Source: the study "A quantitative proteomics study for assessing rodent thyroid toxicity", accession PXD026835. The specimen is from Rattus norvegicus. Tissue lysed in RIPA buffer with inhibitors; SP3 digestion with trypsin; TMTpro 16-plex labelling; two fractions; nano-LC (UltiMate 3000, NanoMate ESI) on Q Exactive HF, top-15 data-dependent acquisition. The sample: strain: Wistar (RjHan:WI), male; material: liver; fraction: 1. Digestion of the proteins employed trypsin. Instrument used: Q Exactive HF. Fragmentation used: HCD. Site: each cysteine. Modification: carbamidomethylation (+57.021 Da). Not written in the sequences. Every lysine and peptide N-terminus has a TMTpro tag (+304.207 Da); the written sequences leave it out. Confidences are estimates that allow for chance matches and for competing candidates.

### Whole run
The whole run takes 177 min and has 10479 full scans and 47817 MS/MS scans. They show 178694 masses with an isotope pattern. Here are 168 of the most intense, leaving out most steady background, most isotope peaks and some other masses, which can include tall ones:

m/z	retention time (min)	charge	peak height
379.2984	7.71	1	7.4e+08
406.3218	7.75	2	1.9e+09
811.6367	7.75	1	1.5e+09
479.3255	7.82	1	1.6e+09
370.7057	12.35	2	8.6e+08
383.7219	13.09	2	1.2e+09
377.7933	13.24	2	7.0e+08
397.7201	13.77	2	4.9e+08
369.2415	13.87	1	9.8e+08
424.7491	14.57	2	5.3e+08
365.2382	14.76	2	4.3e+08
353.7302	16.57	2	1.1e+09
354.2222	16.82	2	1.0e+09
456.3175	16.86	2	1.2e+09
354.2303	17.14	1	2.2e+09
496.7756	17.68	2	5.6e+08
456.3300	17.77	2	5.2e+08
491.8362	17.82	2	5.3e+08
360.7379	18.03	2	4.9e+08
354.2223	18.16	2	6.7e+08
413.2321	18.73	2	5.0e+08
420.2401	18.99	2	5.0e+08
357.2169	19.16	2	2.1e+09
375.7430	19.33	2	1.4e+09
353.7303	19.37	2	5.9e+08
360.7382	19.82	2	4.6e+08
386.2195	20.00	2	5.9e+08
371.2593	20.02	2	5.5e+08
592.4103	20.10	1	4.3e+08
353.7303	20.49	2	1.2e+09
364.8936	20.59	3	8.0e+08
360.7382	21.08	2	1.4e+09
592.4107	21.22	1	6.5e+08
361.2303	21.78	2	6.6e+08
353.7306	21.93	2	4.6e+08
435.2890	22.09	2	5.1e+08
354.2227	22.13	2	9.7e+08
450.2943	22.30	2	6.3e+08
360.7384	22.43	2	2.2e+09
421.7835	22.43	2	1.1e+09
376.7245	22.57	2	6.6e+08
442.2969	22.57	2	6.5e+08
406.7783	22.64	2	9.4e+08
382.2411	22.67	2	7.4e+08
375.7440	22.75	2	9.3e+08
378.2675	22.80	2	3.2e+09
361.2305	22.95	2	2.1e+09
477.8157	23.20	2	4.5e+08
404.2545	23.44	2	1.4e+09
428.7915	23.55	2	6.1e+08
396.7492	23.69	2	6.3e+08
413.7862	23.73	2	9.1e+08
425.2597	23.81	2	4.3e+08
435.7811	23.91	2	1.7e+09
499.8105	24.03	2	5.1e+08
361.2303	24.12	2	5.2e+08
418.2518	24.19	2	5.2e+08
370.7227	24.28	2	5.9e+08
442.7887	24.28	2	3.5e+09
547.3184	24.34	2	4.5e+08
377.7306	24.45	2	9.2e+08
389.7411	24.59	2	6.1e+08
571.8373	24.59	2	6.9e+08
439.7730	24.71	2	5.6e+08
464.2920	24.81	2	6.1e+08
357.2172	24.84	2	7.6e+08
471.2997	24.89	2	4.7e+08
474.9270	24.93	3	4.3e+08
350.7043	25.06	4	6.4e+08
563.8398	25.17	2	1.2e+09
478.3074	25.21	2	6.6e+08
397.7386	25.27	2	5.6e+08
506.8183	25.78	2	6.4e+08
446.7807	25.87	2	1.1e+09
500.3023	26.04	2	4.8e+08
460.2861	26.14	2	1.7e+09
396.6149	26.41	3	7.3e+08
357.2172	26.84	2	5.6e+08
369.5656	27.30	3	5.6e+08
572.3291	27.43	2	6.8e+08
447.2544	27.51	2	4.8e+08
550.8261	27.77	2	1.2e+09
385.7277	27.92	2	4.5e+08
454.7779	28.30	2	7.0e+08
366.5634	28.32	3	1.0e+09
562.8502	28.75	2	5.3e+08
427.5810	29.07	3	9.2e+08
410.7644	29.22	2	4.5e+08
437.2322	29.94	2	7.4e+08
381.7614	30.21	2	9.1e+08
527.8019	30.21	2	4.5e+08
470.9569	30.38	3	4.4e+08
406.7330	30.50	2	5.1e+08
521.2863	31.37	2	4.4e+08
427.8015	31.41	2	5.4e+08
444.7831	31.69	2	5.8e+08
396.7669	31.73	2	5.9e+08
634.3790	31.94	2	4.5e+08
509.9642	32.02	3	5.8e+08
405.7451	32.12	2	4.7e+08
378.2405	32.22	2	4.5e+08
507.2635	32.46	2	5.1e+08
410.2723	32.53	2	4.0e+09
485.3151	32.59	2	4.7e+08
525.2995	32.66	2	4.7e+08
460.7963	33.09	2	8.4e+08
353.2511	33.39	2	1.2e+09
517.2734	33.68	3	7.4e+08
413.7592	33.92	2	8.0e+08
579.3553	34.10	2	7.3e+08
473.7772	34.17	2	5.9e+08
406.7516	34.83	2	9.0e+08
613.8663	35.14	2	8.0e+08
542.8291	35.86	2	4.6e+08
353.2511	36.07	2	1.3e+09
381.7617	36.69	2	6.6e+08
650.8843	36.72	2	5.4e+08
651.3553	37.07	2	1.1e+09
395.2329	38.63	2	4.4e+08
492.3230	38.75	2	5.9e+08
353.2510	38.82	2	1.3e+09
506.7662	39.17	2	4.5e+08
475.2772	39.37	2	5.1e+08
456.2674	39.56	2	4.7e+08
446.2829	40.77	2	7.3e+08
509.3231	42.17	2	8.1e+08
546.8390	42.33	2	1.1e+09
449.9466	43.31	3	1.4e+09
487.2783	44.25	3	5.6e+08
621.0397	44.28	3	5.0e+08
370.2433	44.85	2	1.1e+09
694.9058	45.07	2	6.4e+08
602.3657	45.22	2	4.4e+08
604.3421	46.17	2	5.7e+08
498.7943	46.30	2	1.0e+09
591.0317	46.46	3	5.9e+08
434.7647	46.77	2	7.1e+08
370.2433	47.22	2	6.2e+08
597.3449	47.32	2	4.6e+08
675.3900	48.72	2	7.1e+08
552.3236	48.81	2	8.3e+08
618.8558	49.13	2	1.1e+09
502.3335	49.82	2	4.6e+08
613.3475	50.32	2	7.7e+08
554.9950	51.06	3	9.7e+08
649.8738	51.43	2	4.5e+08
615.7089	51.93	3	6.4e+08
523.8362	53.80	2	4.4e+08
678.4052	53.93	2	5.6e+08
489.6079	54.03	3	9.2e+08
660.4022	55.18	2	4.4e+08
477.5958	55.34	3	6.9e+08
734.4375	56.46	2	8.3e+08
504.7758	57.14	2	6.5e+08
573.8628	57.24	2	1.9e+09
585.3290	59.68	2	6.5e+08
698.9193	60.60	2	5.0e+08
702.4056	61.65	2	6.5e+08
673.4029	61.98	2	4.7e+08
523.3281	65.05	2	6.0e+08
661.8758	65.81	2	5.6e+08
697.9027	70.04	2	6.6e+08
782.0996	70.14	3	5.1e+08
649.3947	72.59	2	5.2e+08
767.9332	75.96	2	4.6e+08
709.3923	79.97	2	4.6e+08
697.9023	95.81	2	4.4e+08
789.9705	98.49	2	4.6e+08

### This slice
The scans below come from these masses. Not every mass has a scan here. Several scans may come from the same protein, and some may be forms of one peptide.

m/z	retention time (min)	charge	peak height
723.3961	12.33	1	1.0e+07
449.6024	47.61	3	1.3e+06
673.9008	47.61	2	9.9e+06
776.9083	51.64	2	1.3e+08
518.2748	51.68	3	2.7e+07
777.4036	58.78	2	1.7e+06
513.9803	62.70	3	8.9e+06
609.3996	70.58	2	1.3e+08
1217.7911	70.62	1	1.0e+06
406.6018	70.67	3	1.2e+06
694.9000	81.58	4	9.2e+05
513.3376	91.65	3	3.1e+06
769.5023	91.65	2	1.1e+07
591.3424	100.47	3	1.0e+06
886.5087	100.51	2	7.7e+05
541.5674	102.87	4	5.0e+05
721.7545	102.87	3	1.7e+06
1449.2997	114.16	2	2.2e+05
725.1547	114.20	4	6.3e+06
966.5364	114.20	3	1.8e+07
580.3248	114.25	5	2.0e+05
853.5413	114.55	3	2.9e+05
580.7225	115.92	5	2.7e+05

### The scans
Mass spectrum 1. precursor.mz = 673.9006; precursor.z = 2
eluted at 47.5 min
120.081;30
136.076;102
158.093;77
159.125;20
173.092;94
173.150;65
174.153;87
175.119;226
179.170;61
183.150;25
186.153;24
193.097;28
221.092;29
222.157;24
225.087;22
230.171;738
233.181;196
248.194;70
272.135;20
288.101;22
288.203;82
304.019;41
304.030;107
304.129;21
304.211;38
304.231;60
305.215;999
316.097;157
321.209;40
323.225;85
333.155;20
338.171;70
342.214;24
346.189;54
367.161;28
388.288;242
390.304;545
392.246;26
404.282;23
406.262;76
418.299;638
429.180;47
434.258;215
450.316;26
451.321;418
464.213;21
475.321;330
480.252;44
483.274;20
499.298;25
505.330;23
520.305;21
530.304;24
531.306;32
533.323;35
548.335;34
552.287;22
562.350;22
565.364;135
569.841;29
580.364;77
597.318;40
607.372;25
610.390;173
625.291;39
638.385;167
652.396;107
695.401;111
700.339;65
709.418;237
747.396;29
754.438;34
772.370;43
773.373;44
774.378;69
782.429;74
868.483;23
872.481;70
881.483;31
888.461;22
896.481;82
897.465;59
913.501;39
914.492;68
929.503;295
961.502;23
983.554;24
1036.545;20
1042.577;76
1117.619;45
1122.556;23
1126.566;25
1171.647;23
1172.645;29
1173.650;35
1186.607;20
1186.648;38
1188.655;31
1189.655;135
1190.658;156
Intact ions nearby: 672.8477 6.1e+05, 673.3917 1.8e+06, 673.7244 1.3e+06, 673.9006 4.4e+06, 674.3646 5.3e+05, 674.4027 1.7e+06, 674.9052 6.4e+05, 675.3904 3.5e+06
Likeliest peptide: IGYGSNK 99%
From: Large ribosomal subunit protein eL32 (Rpl32, P62912)
What each peak is: y1 (451.321), y2 (565.364), y3 (652.396), y4 (709.418), y5 (872.481), y6 (929.503), b1 (418.299), b2 (475.321), b3 (638.385), b4 (695.401), b6 (896.481), y2-NH3 (548.335), a1 (390.304), a3 (610.390), a6 (868.483), imm Y (136.076), intact tag (305.215)

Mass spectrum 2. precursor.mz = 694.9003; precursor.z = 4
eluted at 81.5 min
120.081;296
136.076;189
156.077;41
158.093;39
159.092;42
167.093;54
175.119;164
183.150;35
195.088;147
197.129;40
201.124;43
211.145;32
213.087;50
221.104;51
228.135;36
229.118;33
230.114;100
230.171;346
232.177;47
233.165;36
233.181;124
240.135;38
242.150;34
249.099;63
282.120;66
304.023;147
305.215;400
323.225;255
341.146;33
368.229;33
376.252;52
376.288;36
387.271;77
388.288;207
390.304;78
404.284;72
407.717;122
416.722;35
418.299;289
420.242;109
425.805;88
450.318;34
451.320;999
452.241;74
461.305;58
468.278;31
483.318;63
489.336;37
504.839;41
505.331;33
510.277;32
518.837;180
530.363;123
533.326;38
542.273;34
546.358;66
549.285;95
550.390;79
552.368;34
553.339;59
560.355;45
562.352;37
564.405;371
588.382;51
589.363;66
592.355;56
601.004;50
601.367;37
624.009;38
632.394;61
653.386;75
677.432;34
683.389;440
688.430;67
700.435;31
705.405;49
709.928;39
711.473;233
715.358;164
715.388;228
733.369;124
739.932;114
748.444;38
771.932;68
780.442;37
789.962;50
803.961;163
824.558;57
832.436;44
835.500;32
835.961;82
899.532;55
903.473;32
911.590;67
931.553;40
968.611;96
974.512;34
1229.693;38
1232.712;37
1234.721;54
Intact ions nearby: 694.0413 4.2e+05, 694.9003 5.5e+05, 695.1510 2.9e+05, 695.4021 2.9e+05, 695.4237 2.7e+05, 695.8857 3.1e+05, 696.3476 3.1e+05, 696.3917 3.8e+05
Likeliest peptide: LKGEM[+15.9949]MDLQHGSLFLK selected as M+1 90% or LKGEMM[+15.9949]DLQHGSLFLK selected as M+1 5%
The doubt is over which residue is modified.
From: L-lactate dehydrogenase A chain (Ldha, P04642)
What each peak is for the first candidate: y1 (451.320), y2 (564.405), y3 (711.473), y4 (824.558), y5 (911.590), y6 (968.611), y7^2 (553.339), b1 (418.299), b2^2 (425.805), b4^2 (518.837), b5^2 (592.355), b7^2 (715.388), b8^2 (771.932), b9^2 (835.961), a1 (390.304), internal-HGS (282.120), imm F (120.081), intact tag (305.215)

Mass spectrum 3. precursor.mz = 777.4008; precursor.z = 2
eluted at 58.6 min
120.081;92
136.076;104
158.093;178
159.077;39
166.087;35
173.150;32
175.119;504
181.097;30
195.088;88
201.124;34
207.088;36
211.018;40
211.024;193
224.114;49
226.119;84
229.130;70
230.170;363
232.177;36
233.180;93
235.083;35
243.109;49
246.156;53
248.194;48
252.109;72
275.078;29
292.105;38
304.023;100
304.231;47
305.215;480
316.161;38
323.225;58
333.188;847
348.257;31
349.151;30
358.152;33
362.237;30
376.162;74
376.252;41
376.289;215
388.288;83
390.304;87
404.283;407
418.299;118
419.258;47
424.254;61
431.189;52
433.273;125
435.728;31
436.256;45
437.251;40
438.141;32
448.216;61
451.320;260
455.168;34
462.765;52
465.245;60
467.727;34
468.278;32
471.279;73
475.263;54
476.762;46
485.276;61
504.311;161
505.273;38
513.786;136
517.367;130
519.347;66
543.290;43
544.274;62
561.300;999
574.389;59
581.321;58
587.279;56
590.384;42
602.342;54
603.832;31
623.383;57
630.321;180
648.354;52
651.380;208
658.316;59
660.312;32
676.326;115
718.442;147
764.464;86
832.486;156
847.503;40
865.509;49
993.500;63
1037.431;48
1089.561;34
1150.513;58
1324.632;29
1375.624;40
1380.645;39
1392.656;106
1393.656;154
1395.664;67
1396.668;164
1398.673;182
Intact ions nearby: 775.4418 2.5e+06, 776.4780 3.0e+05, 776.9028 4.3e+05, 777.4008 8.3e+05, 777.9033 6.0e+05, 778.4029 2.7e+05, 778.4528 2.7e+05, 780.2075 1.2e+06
Likeliest peptide: VIGSGCN[+0.9840]LDSAR 99%
From: L-lactate dehydrogenase A chain (Ldha, P04642) (or a close relative)
What each peak is: y1 (175.119), y2 (246.156), y3 (333.188), y4 (448.216), y5 (561.300), y6 (676.326), y10 (1037.431), y11 (1150.513), b1 (404.283), b2 (517.367), b3 (574.389), b5 (718.442), b7 (993.500), y1-NH3 (158.093), y2-NH3 (229.130), y3-NH3 (316.161), y4-NH3 (431.189), y5-H2O (543.290), y5-NH3 (544.274), y6-H2O (658.316), b8-NH3 (1089.561), a1 (376.289), internal-SA (159.077), intact tag (305.215)

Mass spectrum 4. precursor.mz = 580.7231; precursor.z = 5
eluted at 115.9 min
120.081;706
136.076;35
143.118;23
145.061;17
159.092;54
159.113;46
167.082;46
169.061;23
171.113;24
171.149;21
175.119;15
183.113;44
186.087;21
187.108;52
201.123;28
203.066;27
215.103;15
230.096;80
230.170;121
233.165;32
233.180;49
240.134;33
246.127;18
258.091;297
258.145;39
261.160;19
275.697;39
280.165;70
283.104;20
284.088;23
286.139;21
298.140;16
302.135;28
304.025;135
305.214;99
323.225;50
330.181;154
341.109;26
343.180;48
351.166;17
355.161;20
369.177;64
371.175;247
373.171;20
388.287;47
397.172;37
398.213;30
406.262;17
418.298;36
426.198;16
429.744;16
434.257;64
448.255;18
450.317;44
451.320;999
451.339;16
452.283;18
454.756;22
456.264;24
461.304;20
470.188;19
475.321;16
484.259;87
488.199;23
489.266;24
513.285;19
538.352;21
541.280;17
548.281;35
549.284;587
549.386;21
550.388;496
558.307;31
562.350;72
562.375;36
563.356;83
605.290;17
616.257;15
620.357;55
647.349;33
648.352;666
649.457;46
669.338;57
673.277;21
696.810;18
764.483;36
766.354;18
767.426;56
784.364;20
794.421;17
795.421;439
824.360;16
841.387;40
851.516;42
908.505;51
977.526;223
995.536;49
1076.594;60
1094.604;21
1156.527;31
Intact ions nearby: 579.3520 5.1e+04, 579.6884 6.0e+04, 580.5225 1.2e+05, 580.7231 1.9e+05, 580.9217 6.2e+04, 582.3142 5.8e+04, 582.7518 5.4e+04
Likeliest peptide: EDVFLSVPCILGQN[+0.9840]GISDVVK selected as M+1 85%
From: L-lactate dehydrogenase A chain (Ldha, P04642)
What each peak is: y1 (451.320), y2 (550.388), y2^2 (275.697), y3 (649.457), y4 (764.483), y5 (851.516), b1 (434.257), b2 (549.284), b3 (648.352), b4 (795.421), b5 (908.505), b6 (995.536), b7 (1094.604), b6-H2O (977.526), b7-H2O (1076.594), a1 (406.262), a3 (620.357), a4 (767.426), internal-LG-CO (143.118), internal-SV-CO (159.113), internal-LG (171.113), internal-LS-H2O (183.113), internal-GQ (186.087), internal-SV (187.108), internal-LS (201.123), internal-SD (203.066), internal-DV (215.103), internal-PC-CO (230.096), internal-FL-CO (233.165), internal-GIS-H2O (240.134), internal-PC (258.091), internal-GIS (258.145), internal-FL (261.160), internal-N[+0.9840]GI (286.139), internal-SDV (302.135), internal-PCI (371.175), internal-N[+0.9840]GIS (373.171), internal-PCIL (484.259), internal-PCILG (541.280), internal-PCILGQ (669.338), imm F (120.081), intact tag (305.214)

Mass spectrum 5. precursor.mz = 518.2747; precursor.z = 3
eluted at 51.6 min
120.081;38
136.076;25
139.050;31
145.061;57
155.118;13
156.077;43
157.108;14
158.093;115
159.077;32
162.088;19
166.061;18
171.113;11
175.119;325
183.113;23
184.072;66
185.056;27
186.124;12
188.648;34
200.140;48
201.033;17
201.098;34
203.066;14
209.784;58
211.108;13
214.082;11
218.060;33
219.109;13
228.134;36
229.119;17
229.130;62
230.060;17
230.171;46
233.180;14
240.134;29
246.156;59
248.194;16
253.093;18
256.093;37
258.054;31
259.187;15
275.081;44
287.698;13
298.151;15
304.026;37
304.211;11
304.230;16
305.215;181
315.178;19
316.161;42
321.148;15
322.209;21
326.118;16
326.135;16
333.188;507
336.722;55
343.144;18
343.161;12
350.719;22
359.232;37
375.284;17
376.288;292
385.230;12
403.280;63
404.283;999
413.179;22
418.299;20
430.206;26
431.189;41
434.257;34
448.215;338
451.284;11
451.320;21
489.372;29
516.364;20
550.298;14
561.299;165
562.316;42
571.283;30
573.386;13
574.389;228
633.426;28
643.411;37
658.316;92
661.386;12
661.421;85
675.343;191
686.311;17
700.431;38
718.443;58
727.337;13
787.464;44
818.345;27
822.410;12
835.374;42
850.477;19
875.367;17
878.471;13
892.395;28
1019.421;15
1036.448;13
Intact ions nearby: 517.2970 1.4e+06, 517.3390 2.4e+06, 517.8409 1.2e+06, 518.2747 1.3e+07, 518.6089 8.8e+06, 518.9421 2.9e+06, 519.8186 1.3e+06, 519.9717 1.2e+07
Compared with scan 3, this peptide measures about 0.98 Da lighter. The peaks in common include that scan's b1, b3, b5, y1, y2, y3, y4 and y5. Shifted by that mass: that scan's y6 to 675.343, y10 to 1036.448.
Likeliest peptide: VIGSGCNLDSAR 99%
From: L-lactate dehydrogenase A chain (Ldha, P04642) (or a close relative)
What each peak is: y1 (175.119), y2 (246.156), y3 (333.188), y4 (448.215), y5 (561.299), y6 (675.343), y7 (835.374), y8 (892.395), y10 (1036.448), b1 (404.283), b3 (574.389), b4 (661.421), b5 (718.443), b6 (878.471), y1-H2O (157.108), y1-NH3 (158.093), y2-NH3 (229.130), y3-H2O (315.178), y3-NH3 (316.161), y4-H2O (430.206), y4-NH3 (431.189), y6-NH3 (658.316), y7-NH3 (818.345), y8-NH3 (875.367), y10-NH3 (1019.421), b4-H2O (643.411), b5-H2O (700.431), a1 (376.288), a2 (489.372), a4 (633.426), a6 (850.477), internal-GS (145.061), internal-SA (159.077), internal-IG (171.113), internal-DS-H2O (185.056), internal-NL-CO (200.140), internal-DS (203.066), internal-GC (218.060), internal-NL (228.134), internal-LD (229.119), internal-CN (275.081), internal-NLD (343.161), intact tag (305.215)

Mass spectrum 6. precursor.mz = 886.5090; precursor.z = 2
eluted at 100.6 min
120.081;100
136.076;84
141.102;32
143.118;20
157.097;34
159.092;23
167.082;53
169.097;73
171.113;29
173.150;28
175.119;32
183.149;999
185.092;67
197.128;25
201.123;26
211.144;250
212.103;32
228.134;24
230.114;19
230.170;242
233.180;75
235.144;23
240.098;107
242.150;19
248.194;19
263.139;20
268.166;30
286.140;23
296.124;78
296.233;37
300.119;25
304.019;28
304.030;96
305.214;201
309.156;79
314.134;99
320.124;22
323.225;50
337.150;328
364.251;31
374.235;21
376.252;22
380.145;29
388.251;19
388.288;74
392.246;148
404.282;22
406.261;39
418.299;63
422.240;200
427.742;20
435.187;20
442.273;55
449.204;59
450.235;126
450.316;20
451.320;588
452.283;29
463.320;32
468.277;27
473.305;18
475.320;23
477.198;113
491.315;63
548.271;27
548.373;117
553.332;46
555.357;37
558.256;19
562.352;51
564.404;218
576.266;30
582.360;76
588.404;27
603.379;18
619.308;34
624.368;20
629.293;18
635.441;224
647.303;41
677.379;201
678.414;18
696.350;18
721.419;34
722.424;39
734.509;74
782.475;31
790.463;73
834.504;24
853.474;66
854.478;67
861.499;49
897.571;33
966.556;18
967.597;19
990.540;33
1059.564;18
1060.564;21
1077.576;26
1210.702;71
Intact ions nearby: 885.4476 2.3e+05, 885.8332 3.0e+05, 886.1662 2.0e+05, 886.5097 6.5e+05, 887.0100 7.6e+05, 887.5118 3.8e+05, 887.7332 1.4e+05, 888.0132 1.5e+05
Likeliest peptide: SVADLAESIMK 99%
From: L-lactate dehydrogenase A chain (Ldha, P04642)
What each peak is: y1 (451.320), y2 (582.360), y4 (782.475), b1 (392.246), b2 (491.315), b3 (562.352), b4 (677.379), b5 (790.463), b6 (861.499), b7 (990.540), b8 (1077.576), y3-NH3 (678.414), b2-H2O (473.305), b8-H2O (1059.564), a1 (364.251), a2 (463.320), intact tag (305.214), b8-H2O isotope (1060.564)

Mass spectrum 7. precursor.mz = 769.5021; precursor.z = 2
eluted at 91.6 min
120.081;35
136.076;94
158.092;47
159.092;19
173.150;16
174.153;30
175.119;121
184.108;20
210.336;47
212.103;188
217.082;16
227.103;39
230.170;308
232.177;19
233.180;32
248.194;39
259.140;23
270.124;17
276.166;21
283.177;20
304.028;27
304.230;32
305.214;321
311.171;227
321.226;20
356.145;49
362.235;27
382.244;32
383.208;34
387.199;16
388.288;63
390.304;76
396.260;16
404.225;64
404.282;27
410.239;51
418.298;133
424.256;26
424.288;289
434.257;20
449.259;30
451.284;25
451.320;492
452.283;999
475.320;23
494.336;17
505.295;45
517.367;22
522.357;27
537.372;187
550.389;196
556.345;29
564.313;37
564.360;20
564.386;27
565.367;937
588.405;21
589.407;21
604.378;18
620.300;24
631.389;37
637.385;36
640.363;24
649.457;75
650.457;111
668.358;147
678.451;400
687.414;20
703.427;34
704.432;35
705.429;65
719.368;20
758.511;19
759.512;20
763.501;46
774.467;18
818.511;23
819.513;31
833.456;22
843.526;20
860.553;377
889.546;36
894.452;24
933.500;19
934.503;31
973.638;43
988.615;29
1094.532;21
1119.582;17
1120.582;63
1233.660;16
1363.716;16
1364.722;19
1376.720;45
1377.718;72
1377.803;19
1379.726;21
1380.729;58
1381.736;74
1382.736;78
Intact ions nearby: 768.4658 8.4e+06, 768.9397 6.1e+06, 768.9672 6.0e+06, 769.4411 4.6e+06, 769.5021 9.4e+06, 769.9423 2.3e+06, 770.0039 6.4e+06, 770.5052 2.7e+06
Likeliest peptide: FIIPNVVK 99%
From: L-lactate dehydrogenase A chain (Ldha, P04642)
What each peak is: y1 (451.320), y2 (550.389), y3 (649.457), y4 (763.501), y5 (860.553), y6 (973.638), b1 (452.283), b2 (565.367), b3 (678.451), b5 (889.546), b6 (988.615), y5-NH3 (843.526), a1 (424.288), a2 (537.372), a3 (650.457), internal-PN-CO (184.108), internal-PN (212.103), internal-PNV (311.171), internal-PNVV (410.239), internal-IPNV (424.256), imm F (120.081), intact tag (305.214)

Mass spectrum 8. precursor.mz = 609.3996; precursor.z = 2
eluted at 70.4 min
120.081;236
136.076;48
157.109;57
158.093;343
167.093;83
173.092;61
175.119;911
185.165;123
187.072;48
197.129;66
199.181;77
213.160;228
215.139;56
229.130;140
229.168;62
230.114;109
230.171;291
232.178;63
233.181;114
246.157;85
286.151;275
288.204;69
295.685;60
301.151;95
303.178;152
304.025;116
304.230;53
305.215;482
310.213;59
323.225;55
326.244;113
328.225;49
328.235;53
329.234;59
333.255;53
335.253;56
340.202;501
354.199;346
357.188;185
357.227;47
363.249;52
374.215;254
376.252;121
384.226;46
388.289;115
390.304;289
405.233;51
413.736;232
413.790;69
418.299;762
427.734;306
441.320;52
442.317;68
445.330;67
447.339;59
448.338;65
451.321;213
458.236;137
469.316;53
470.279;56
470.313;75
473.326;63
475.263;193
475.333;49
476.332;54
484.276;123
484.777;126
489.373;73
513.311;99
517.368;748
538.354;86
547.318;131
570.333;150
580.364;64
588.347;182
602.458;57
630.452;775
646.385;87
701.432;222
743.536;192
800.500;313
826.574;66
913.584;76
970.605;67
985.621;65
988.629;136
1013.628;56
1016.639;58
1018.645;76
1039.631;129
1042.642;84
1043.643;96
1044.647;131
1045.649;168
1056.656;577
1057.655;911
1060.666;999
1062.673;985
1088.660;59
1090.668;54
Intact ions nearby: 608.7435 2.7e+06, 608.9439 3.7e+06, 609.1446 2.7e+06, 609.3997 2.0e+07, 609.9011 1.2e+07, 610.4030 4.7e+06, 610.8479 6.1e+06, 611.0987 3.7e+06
Likeliest peptide: LVIITAGAR 99%
From: L-lactate dehydrogenase A chain (Ldha, P04642) (or a close relative)
What each peak is: y1 (175.119), y2 (246.157), y3 (303.178), y4 (374.215), y5 (475.263), y6 (588.347), y7 (701.432), y8 (800.500), b1 (418.299), b2 (517.368), b3 (630.452), b4 (743.536), y1-H2O (157.109), y1-NH3 (158.093), y2-NH3 (229.130), y3-NH3 (286.151), y4-NH3 (357.188), y5-NH3 (458.236), y6-H2O (570.333), b5-H2O (826.574), a1 (390.304), a2 (489.373), a3 (602.458), internal-TAG (230.114), internal-TAGA (301.151), internal-IIT-H2O (310.213), internal-VII (326.244), internal-IIT (328.225), intact tag (305.215)

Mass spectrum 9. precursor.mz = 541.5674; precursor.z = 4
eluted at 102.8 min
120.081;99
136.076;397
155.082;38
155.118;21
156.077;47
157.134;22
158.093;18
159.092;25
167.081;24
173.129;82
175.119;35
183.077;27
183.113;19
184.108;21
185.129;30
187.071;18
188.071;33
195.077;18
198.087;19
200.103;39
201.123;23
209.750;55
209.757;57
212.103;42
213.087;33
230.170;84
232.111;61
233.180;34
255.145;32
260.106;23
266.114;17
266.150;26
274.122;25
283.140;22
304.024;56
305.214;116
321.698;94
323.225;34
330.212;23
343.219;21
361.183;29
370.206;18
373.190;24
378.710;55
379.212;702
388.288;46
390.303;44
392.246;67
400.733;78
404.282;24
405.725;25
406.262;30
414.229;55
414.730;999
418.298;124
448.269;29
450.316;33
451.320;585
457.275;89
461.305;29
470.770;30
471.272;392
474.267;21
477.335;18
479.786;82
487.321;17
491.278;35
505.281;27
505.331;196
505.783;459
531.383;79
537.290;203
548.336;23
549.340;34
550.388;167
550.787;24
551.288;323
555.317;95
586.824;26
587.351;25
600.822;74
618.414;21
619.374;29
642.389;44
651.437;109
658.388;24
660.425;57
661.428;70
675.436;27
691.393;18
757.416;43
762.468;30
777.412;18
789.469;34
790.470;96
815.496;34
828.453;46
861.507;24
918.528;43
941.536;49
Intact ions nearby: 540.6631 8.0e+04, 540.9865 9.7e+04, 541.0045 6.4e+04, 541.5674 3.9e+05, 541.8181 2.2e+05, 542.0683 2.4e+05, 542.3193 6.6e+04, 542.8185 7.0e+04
Likeliest peptide: SLHDALCVLAQTVK 99%
From: T-complex protein 1 subunit beta (Cct2, Q5XIM9)
What each peak is: y1 (451.320), y2 (550.388), y3 (651.437), b1 (392.246), b2 (505.331), b3 (642.389), b3^2 (321.698), b4 (757.416), b4^2 (379.212), b5 (828.453), b5^2 (414.730), b6 (941.536), b6^2 (471.272), b7^2 (551.288), b8^2 (600.822), y4-NH3 (762.468), b2-H2O (487.321), b4-H2O^2 (370.206), b5-H2O^2 (405.725), a2 (477.335), internal-AL-CO (157.134), internal-TV-CO (173.129), internal-TV-H2O (183.113), internal-AL (185.129), internal-DA (187.071), internal-AQ (200.103), internal-TV (201.123), internal-CV-CO (232.111), internal-CV (260.106), internal-LC (274.122), internal-LCV (373.190), intact tag (305.214)

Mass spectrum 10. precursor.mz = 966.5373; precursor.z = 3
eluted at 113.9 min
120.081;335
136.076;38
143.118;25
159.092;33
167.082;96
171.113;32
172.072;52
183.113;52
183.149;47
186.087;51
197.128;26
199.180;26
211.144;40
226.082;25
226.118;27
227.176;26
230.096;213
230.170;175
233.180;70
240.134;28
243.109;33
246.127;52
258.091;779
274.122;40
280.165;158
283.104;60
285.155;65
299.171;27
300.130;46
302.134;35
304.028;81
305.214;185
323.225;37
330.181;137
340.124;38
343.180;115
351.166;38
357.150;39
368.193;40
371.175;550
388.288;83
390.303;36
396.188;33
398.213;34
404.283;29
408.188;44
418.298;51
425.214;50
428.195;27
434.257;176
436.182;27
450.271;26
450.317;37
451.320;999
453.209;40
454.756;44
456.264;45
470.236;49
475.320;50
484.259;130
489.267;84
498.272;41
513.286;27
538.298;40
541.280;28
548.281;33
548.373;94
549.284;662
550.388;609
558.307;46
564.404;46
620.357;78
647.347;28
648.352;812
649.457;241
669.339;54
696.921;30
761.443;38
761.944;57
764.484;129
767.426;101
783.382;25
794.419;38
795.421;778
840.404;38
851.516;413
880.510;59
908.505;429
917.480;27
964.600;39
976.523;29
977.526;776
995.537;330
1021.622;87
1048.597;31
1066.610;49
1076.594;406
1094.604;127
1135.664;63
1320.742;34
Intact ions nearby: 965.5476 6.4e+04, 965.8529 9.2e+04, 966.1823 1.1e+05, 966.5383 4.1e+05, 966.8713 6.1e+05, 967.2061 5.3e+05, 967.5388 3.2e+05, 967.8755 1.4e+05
Likeliest peptide: EDVFLSVPCILGQNGISDVVK 99%
From: L-lactate dehydrogenase A chain (Ldha, P04642)
What each peak is: y1 (451.320), y2 (550.388), y3 (649.457), y4 (764.484), y5 (851.516), y6 (964.600), y7 (1021.622), y8 (1135.664), y10 (1320.742), b1 (434.257), b2 (549.284), b3 (648.352), b4 (795.421), b5 (908.505), b6 (995.537), b7 (1094.604), b6-H2O (977.526), b7-H2O (1076.594), a3 (620.357), a4 (767.426), a5 (880.510), a7 (1066.610), internal-LG-CO (143.118), internal-LG (171.113), internal-NG (172.072), internal-GQ (186.087), internal-VP (197.128), internal-IL-CO (199.180), internal-IL (227.176), internal-PC-CO (230.096), internal-QN (243.109), internal-CI-CO (246.127), internal-PC (258.091), internal-CI (274.122), internal-NGI (285.155), internal-LGQ (299.171), internal-GQN (300.130), internal-SDV (302.134), internal-GQNG (357.150), internal-PCI (371.175), internal-PCIL (484.259), internal-PCILG (541.280), internal-PCILGQ (669.339), imm F (120.081), intact tag (305.214)

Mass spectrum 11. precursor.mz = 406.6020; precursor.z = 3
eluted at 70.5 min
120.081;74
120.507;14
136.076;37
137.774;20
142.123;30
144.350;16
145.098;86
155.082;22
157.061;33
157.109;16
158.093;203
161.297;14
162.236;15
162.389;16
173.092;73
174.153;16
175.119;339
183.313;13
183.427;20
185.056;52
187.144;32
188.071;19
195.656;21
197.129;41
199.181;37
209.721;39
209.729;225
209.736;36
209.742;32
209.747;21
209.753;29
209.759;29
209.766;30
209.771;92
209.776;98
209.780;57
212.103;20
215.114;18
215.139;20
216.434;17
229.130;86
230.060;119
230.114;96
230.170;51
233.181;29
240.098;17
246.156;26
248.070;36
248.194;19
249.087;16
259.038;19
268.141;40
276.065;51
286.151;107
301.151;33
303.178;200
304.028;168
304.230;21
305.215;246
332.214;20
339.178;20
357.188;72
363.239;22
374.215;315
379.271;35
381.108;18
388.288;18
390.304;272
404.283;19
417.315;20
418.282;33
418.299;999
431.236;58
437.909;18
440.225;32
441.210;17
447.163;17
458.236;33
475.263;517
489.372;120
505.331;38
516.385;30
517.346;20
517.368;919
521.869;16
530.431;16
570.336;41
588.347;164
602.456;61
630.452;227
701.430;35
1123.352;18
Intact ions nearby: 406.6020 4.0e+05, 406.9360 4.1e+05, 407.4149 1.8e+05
Same neutral mass as scan 8, at another charge and at about the same time. Shared peaks include scan 8's b3, y1, y2, y3, y4, y5, y6 and y7.
Likeliest peptide: LVIITAGAR 99%
From: L-lactate dehydrogenase A chain (Ldha, P04642) (or a close relative)
What each peak is: y1 (175.119), y2 (246.156), y3 (303.178), y4 (374.215), y5 (475.263), y6 (588.347), y7 (701.430), b1 (418.299), b2 (517.368), b3 (630.452), y1-H2O (157.109), y1-NH3 (158.093), y2-NH3 (229.130), y3-NH3 (286.151), y4-NH3 (357.188), y5-NH3 (458.236), y6-H2O (570.336), a1 (390.304), a2 (489.372), a3 (602.456), internal-TA-CO (145.098), internal-TA-H2O (155.082), internal-TA (173.092), internal-IT-CO (187.144), internal-IT-H2O (197.129), internal-TAG-H2O (212.103), internal-IT (215.139), internal-TAG (230.114), internal-TAGA (301.151), intact tag (305.215)

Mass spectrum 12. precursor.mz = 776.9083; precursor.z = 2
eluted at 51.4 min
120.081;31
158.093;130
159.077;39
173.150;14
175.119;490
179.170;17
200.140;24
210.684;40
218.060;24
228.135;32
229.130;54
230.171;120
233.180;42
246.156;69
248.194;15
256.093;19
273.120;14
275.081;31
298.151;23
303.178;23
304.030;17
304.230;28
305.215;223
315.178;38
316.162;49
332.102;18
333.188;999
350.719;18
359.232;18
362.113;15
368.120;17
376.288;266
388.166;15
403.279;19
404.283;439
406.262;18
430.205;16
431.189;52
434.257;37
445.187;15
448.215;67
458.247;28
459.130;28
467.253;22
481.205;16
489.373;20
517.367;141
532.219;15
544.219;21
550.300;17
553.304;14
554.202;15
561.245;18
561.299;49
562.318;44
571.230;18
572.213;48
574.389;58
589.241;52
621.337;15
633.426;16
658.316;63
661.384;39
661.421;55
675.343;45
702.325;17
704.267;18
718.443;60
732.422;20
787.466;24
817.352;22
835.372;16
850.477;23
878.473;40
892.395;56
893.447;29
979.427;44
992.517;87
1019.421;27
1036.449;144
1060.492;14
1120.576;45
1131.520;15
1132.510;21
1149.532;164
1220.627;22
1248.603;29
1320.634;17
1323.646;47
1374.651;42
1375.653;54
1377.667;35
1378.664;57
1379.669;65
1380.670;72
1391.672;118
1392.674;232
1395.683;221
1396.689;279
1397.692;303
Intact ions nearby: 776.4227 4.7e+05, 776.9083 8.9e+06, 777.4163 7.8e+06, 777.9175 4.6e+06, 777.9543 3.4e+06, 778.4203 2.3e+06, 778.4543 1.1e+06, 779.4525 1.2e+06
Same neutral mass as scan 5, at another charge and at about the same time. The peaks in common include scan 5's y2, y3, y4, y5, y6, y7, y8 and y10.
Likeliest peptide: VIGSGCNLDSAR 99%
From: L-lactate dehydrogenase A chain (Ldha, P04642) (or a close relative)
What each peak is: y1 (175.119), y2 (246.156), y3 (333.188), y4 (448.215), y5 (561.299), y6 (675.343), y7 (835.372), y8 (892.395), y9 (979.427), y10 (1036.449), y11 (1149.532), b1 (404.283), b2 (517.367), b3 (574.389), b4 (661.421), b5 (718.443), b6 (878.473), b7 (992.517), b9 (1220.627), y1-NH3 (158.093), y2-NH3 (229.130), y3-H2O (315.178), y3-NH3 (316.162), y4-H2O (430.205), y4-NH3 (431.189), y6-NH3 (658.316), y10-NH3 (1019.421), y11-H2O (1131.520), y11-NH3 (1132.510), a1 (376.288), a2 (489.373), a4 (633.426), a6 (850.477), internal-SA (159.077), internal-NL-CO (200.140), internal-GC (218.060), internal-NL (228.135), internal-CN (275.081), internal-GCN (332.102), internal-GSGC (362.113), internal-CNL (388.166), internal-GCNL (445.187), intact tag (305.215)

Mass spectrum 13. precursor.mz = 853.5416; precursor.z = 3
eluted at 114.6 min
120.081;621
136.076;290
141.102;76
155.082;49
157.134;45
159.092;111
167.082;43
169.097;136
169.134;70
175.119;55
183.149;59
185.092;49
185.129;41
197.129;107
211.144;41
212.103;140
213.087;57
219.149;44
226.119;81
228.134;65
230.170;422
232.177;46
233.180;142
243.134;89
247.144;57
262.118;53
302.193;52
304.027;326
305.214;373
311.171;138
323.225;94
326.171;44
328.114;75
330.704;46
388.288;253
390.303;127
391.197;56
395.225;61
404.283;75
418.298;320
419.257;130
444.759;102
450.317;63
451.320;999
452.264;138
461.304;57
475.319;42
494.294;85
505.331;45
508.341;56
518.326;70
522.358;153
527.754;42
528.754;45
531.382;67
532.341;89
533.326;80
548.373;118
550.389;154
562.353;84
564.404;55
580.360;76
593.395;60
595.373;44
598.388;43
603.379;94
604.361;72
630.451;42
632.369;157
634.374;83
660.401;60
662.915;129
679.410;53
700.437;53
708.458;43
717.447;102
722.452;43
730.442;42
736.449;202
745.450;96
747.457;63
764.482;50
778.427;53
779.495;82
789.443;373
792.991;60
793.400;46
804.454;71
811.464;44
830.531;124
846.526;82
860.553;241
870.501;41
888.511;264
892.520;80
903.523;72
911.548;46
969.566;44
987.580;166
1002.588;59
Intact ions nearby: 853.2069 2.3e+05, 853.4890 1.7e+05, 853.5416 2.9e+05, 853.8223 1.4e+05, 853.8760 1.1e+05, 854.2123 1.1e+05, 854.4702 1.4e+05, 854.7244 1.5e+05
Likeliest peptide: NVNIFKFIIPNVVK selected as M+1 99%
From: L-lactate dehydrogenase A chain (Ldha, P04642)
What each peak is: y1 (451.320), y2 (550.389), y5 (860.553), b1 (419.257), b2 (518.326), b3 (632.369), b4 (745.450), b5 (892.520), b6^2 (662.915), b7^2 (736.449), b8^2 (792.991), internal-PNV (311.171), imm F (120.081), intact tag (305.214)

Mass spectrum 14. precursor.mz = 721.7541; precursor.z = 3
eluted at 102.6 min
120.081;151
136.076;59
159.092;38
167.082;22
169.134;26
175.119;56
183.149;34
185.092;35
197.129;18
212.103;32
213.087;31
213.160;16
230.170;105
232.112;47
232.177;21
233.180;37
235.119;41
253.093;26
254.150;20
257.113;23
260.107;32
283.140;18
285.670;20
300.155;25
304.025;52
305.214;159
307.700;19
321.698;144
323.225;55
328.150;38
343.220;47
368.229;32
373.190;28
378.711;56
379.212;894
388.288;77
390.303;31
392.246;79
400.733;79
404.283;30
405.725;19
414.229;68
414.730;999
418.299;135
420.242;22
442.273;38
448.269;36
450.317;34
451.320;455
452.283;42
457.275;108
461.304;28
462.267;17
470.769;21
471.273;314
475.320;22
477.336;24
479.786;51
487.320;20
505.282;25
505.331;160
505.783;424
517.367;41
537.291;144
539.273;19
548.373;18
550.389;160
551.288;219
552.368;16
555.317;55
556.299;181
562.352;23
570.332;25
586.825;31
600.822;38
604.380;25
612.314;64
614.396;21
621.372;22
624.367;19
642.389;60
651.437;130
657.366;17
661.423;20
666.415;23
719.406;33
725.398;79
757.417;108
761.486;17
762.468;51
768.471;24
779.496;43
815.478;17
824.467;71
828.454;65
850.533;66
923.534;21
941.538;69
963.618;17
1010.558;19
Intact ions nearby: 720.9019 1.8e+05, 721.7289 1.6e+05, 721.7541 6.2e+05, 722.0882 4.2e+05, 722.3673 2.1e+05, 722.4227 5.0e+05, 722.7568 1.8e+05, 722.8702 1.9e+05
Same neutral mass as scan 9, in a different charge state and at about the same time. Shared peaks include scan 9's b5^2, b6, b6^2, b7^2, b8^2, y1, y2 and y3.
Likeliest peptide: SLHDALCVLAQTVK 99%
From: T-complex protein 1 subunit beta (Cct2, Q5XIM9)
What each peak is: y1 (451.320), y2 (550.389), y3 (651.437), y4 (779.496), y5 (850.533), y6 (963.618), b1 (392.246), b2 (505.331), b3 (642.389), b3^2 (321.698), b4 (757.417), b4^2 (379.212), b5 (828.454), b5^2 (414.730), b6 (941.538), b6^2 (471.273), b7^2 (551.288), b8^2 (600.822), b9^2 (657.366), y4-H2O (761.486), y4-NH3 (762.468), b2-H2O (487.320), b5-H2O^2 (405.725), b6-H2O (923.534), b6-H2O^2 (462.267), a2 (477.336), a3 (614.396), internal-VL (213.160), internal-CV-CO (232.112), internal-HD (253.093), internal-CV (260.107), internal-DAL (300.155), internal-LCV (373.190), intact tag (305.214)

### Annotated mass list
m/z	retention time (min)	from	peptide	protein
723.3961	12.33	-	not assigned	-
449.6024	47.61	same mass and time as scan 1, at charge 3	IGYGSNK	Rpl32
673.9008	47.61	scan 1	IGYGSNK	Rpl32
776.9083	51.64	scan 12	VIGSGCNLDSAR	Ldha (or a close relative)
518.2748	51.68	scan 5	VIGSGCNLDSAR	Ldha (or a close relative)
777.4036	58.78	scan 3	VIGSGCN[+0.9840]LDSAR	Ldha (or a close relative)
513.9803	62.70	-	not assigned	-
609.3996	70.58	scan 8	LVIITAGAR	Ldha (or a close relative)
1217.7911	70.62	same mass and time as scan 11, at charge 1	LVIITAGAR	Ldha (or a close relative)
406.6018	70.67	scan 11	LVIITAGAR	Ldha (or a close relative)
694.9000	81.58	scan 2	LKGEM[+15.9949]MDLQHGSLFLK selected as M+1 (site uncertain)	Ldha
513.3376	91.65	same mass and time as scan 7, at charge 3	FIIPNVVK	Ldha
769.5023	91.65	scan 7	FIIPNVVK	Ldha
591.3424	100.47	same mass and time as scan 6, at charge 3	SVADLAESIMK	Ldha
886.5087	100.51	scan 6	SVADLAESIMK	Ldha
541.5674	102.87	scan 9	SLHDALCVLAQTVK	Cct2
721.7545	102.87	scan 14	SLHDALCVLAQTVK	Cct2
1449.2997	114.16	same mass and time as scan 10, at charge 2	EDVFLSVPCILGQNGISDVVK	Ldha
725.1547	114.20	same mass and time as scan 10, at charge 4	EDVFLSVPCILGQNGISDVVK	Ldha
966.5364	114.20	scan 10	EDVFLSVPCILGQNGISDVVK	Ldha
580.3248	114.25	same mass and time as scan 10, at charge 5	EDVFLSVPCILGQNGISDVVK	Ldha
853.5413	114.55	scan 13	NVNIFKFIIPNVVK selected as M+1	Ldha
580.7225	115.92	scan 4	EDVFLSVPCILGQN[+0.9840]GISDVVK selected as M+1	Ldha

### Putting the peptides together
- Scans 2, 3, 4, 5, 6, 7, 8, 10, 11, 12 and 13: 7 peptides of L-lactate dehydrogenase A chain (Ldha, P04642). These scans cover residues 58-73, 91-99, 113-126, 158-169, 255-265 and 285-305 of its 332 residues. 2 of the peptides could also come from a close relative.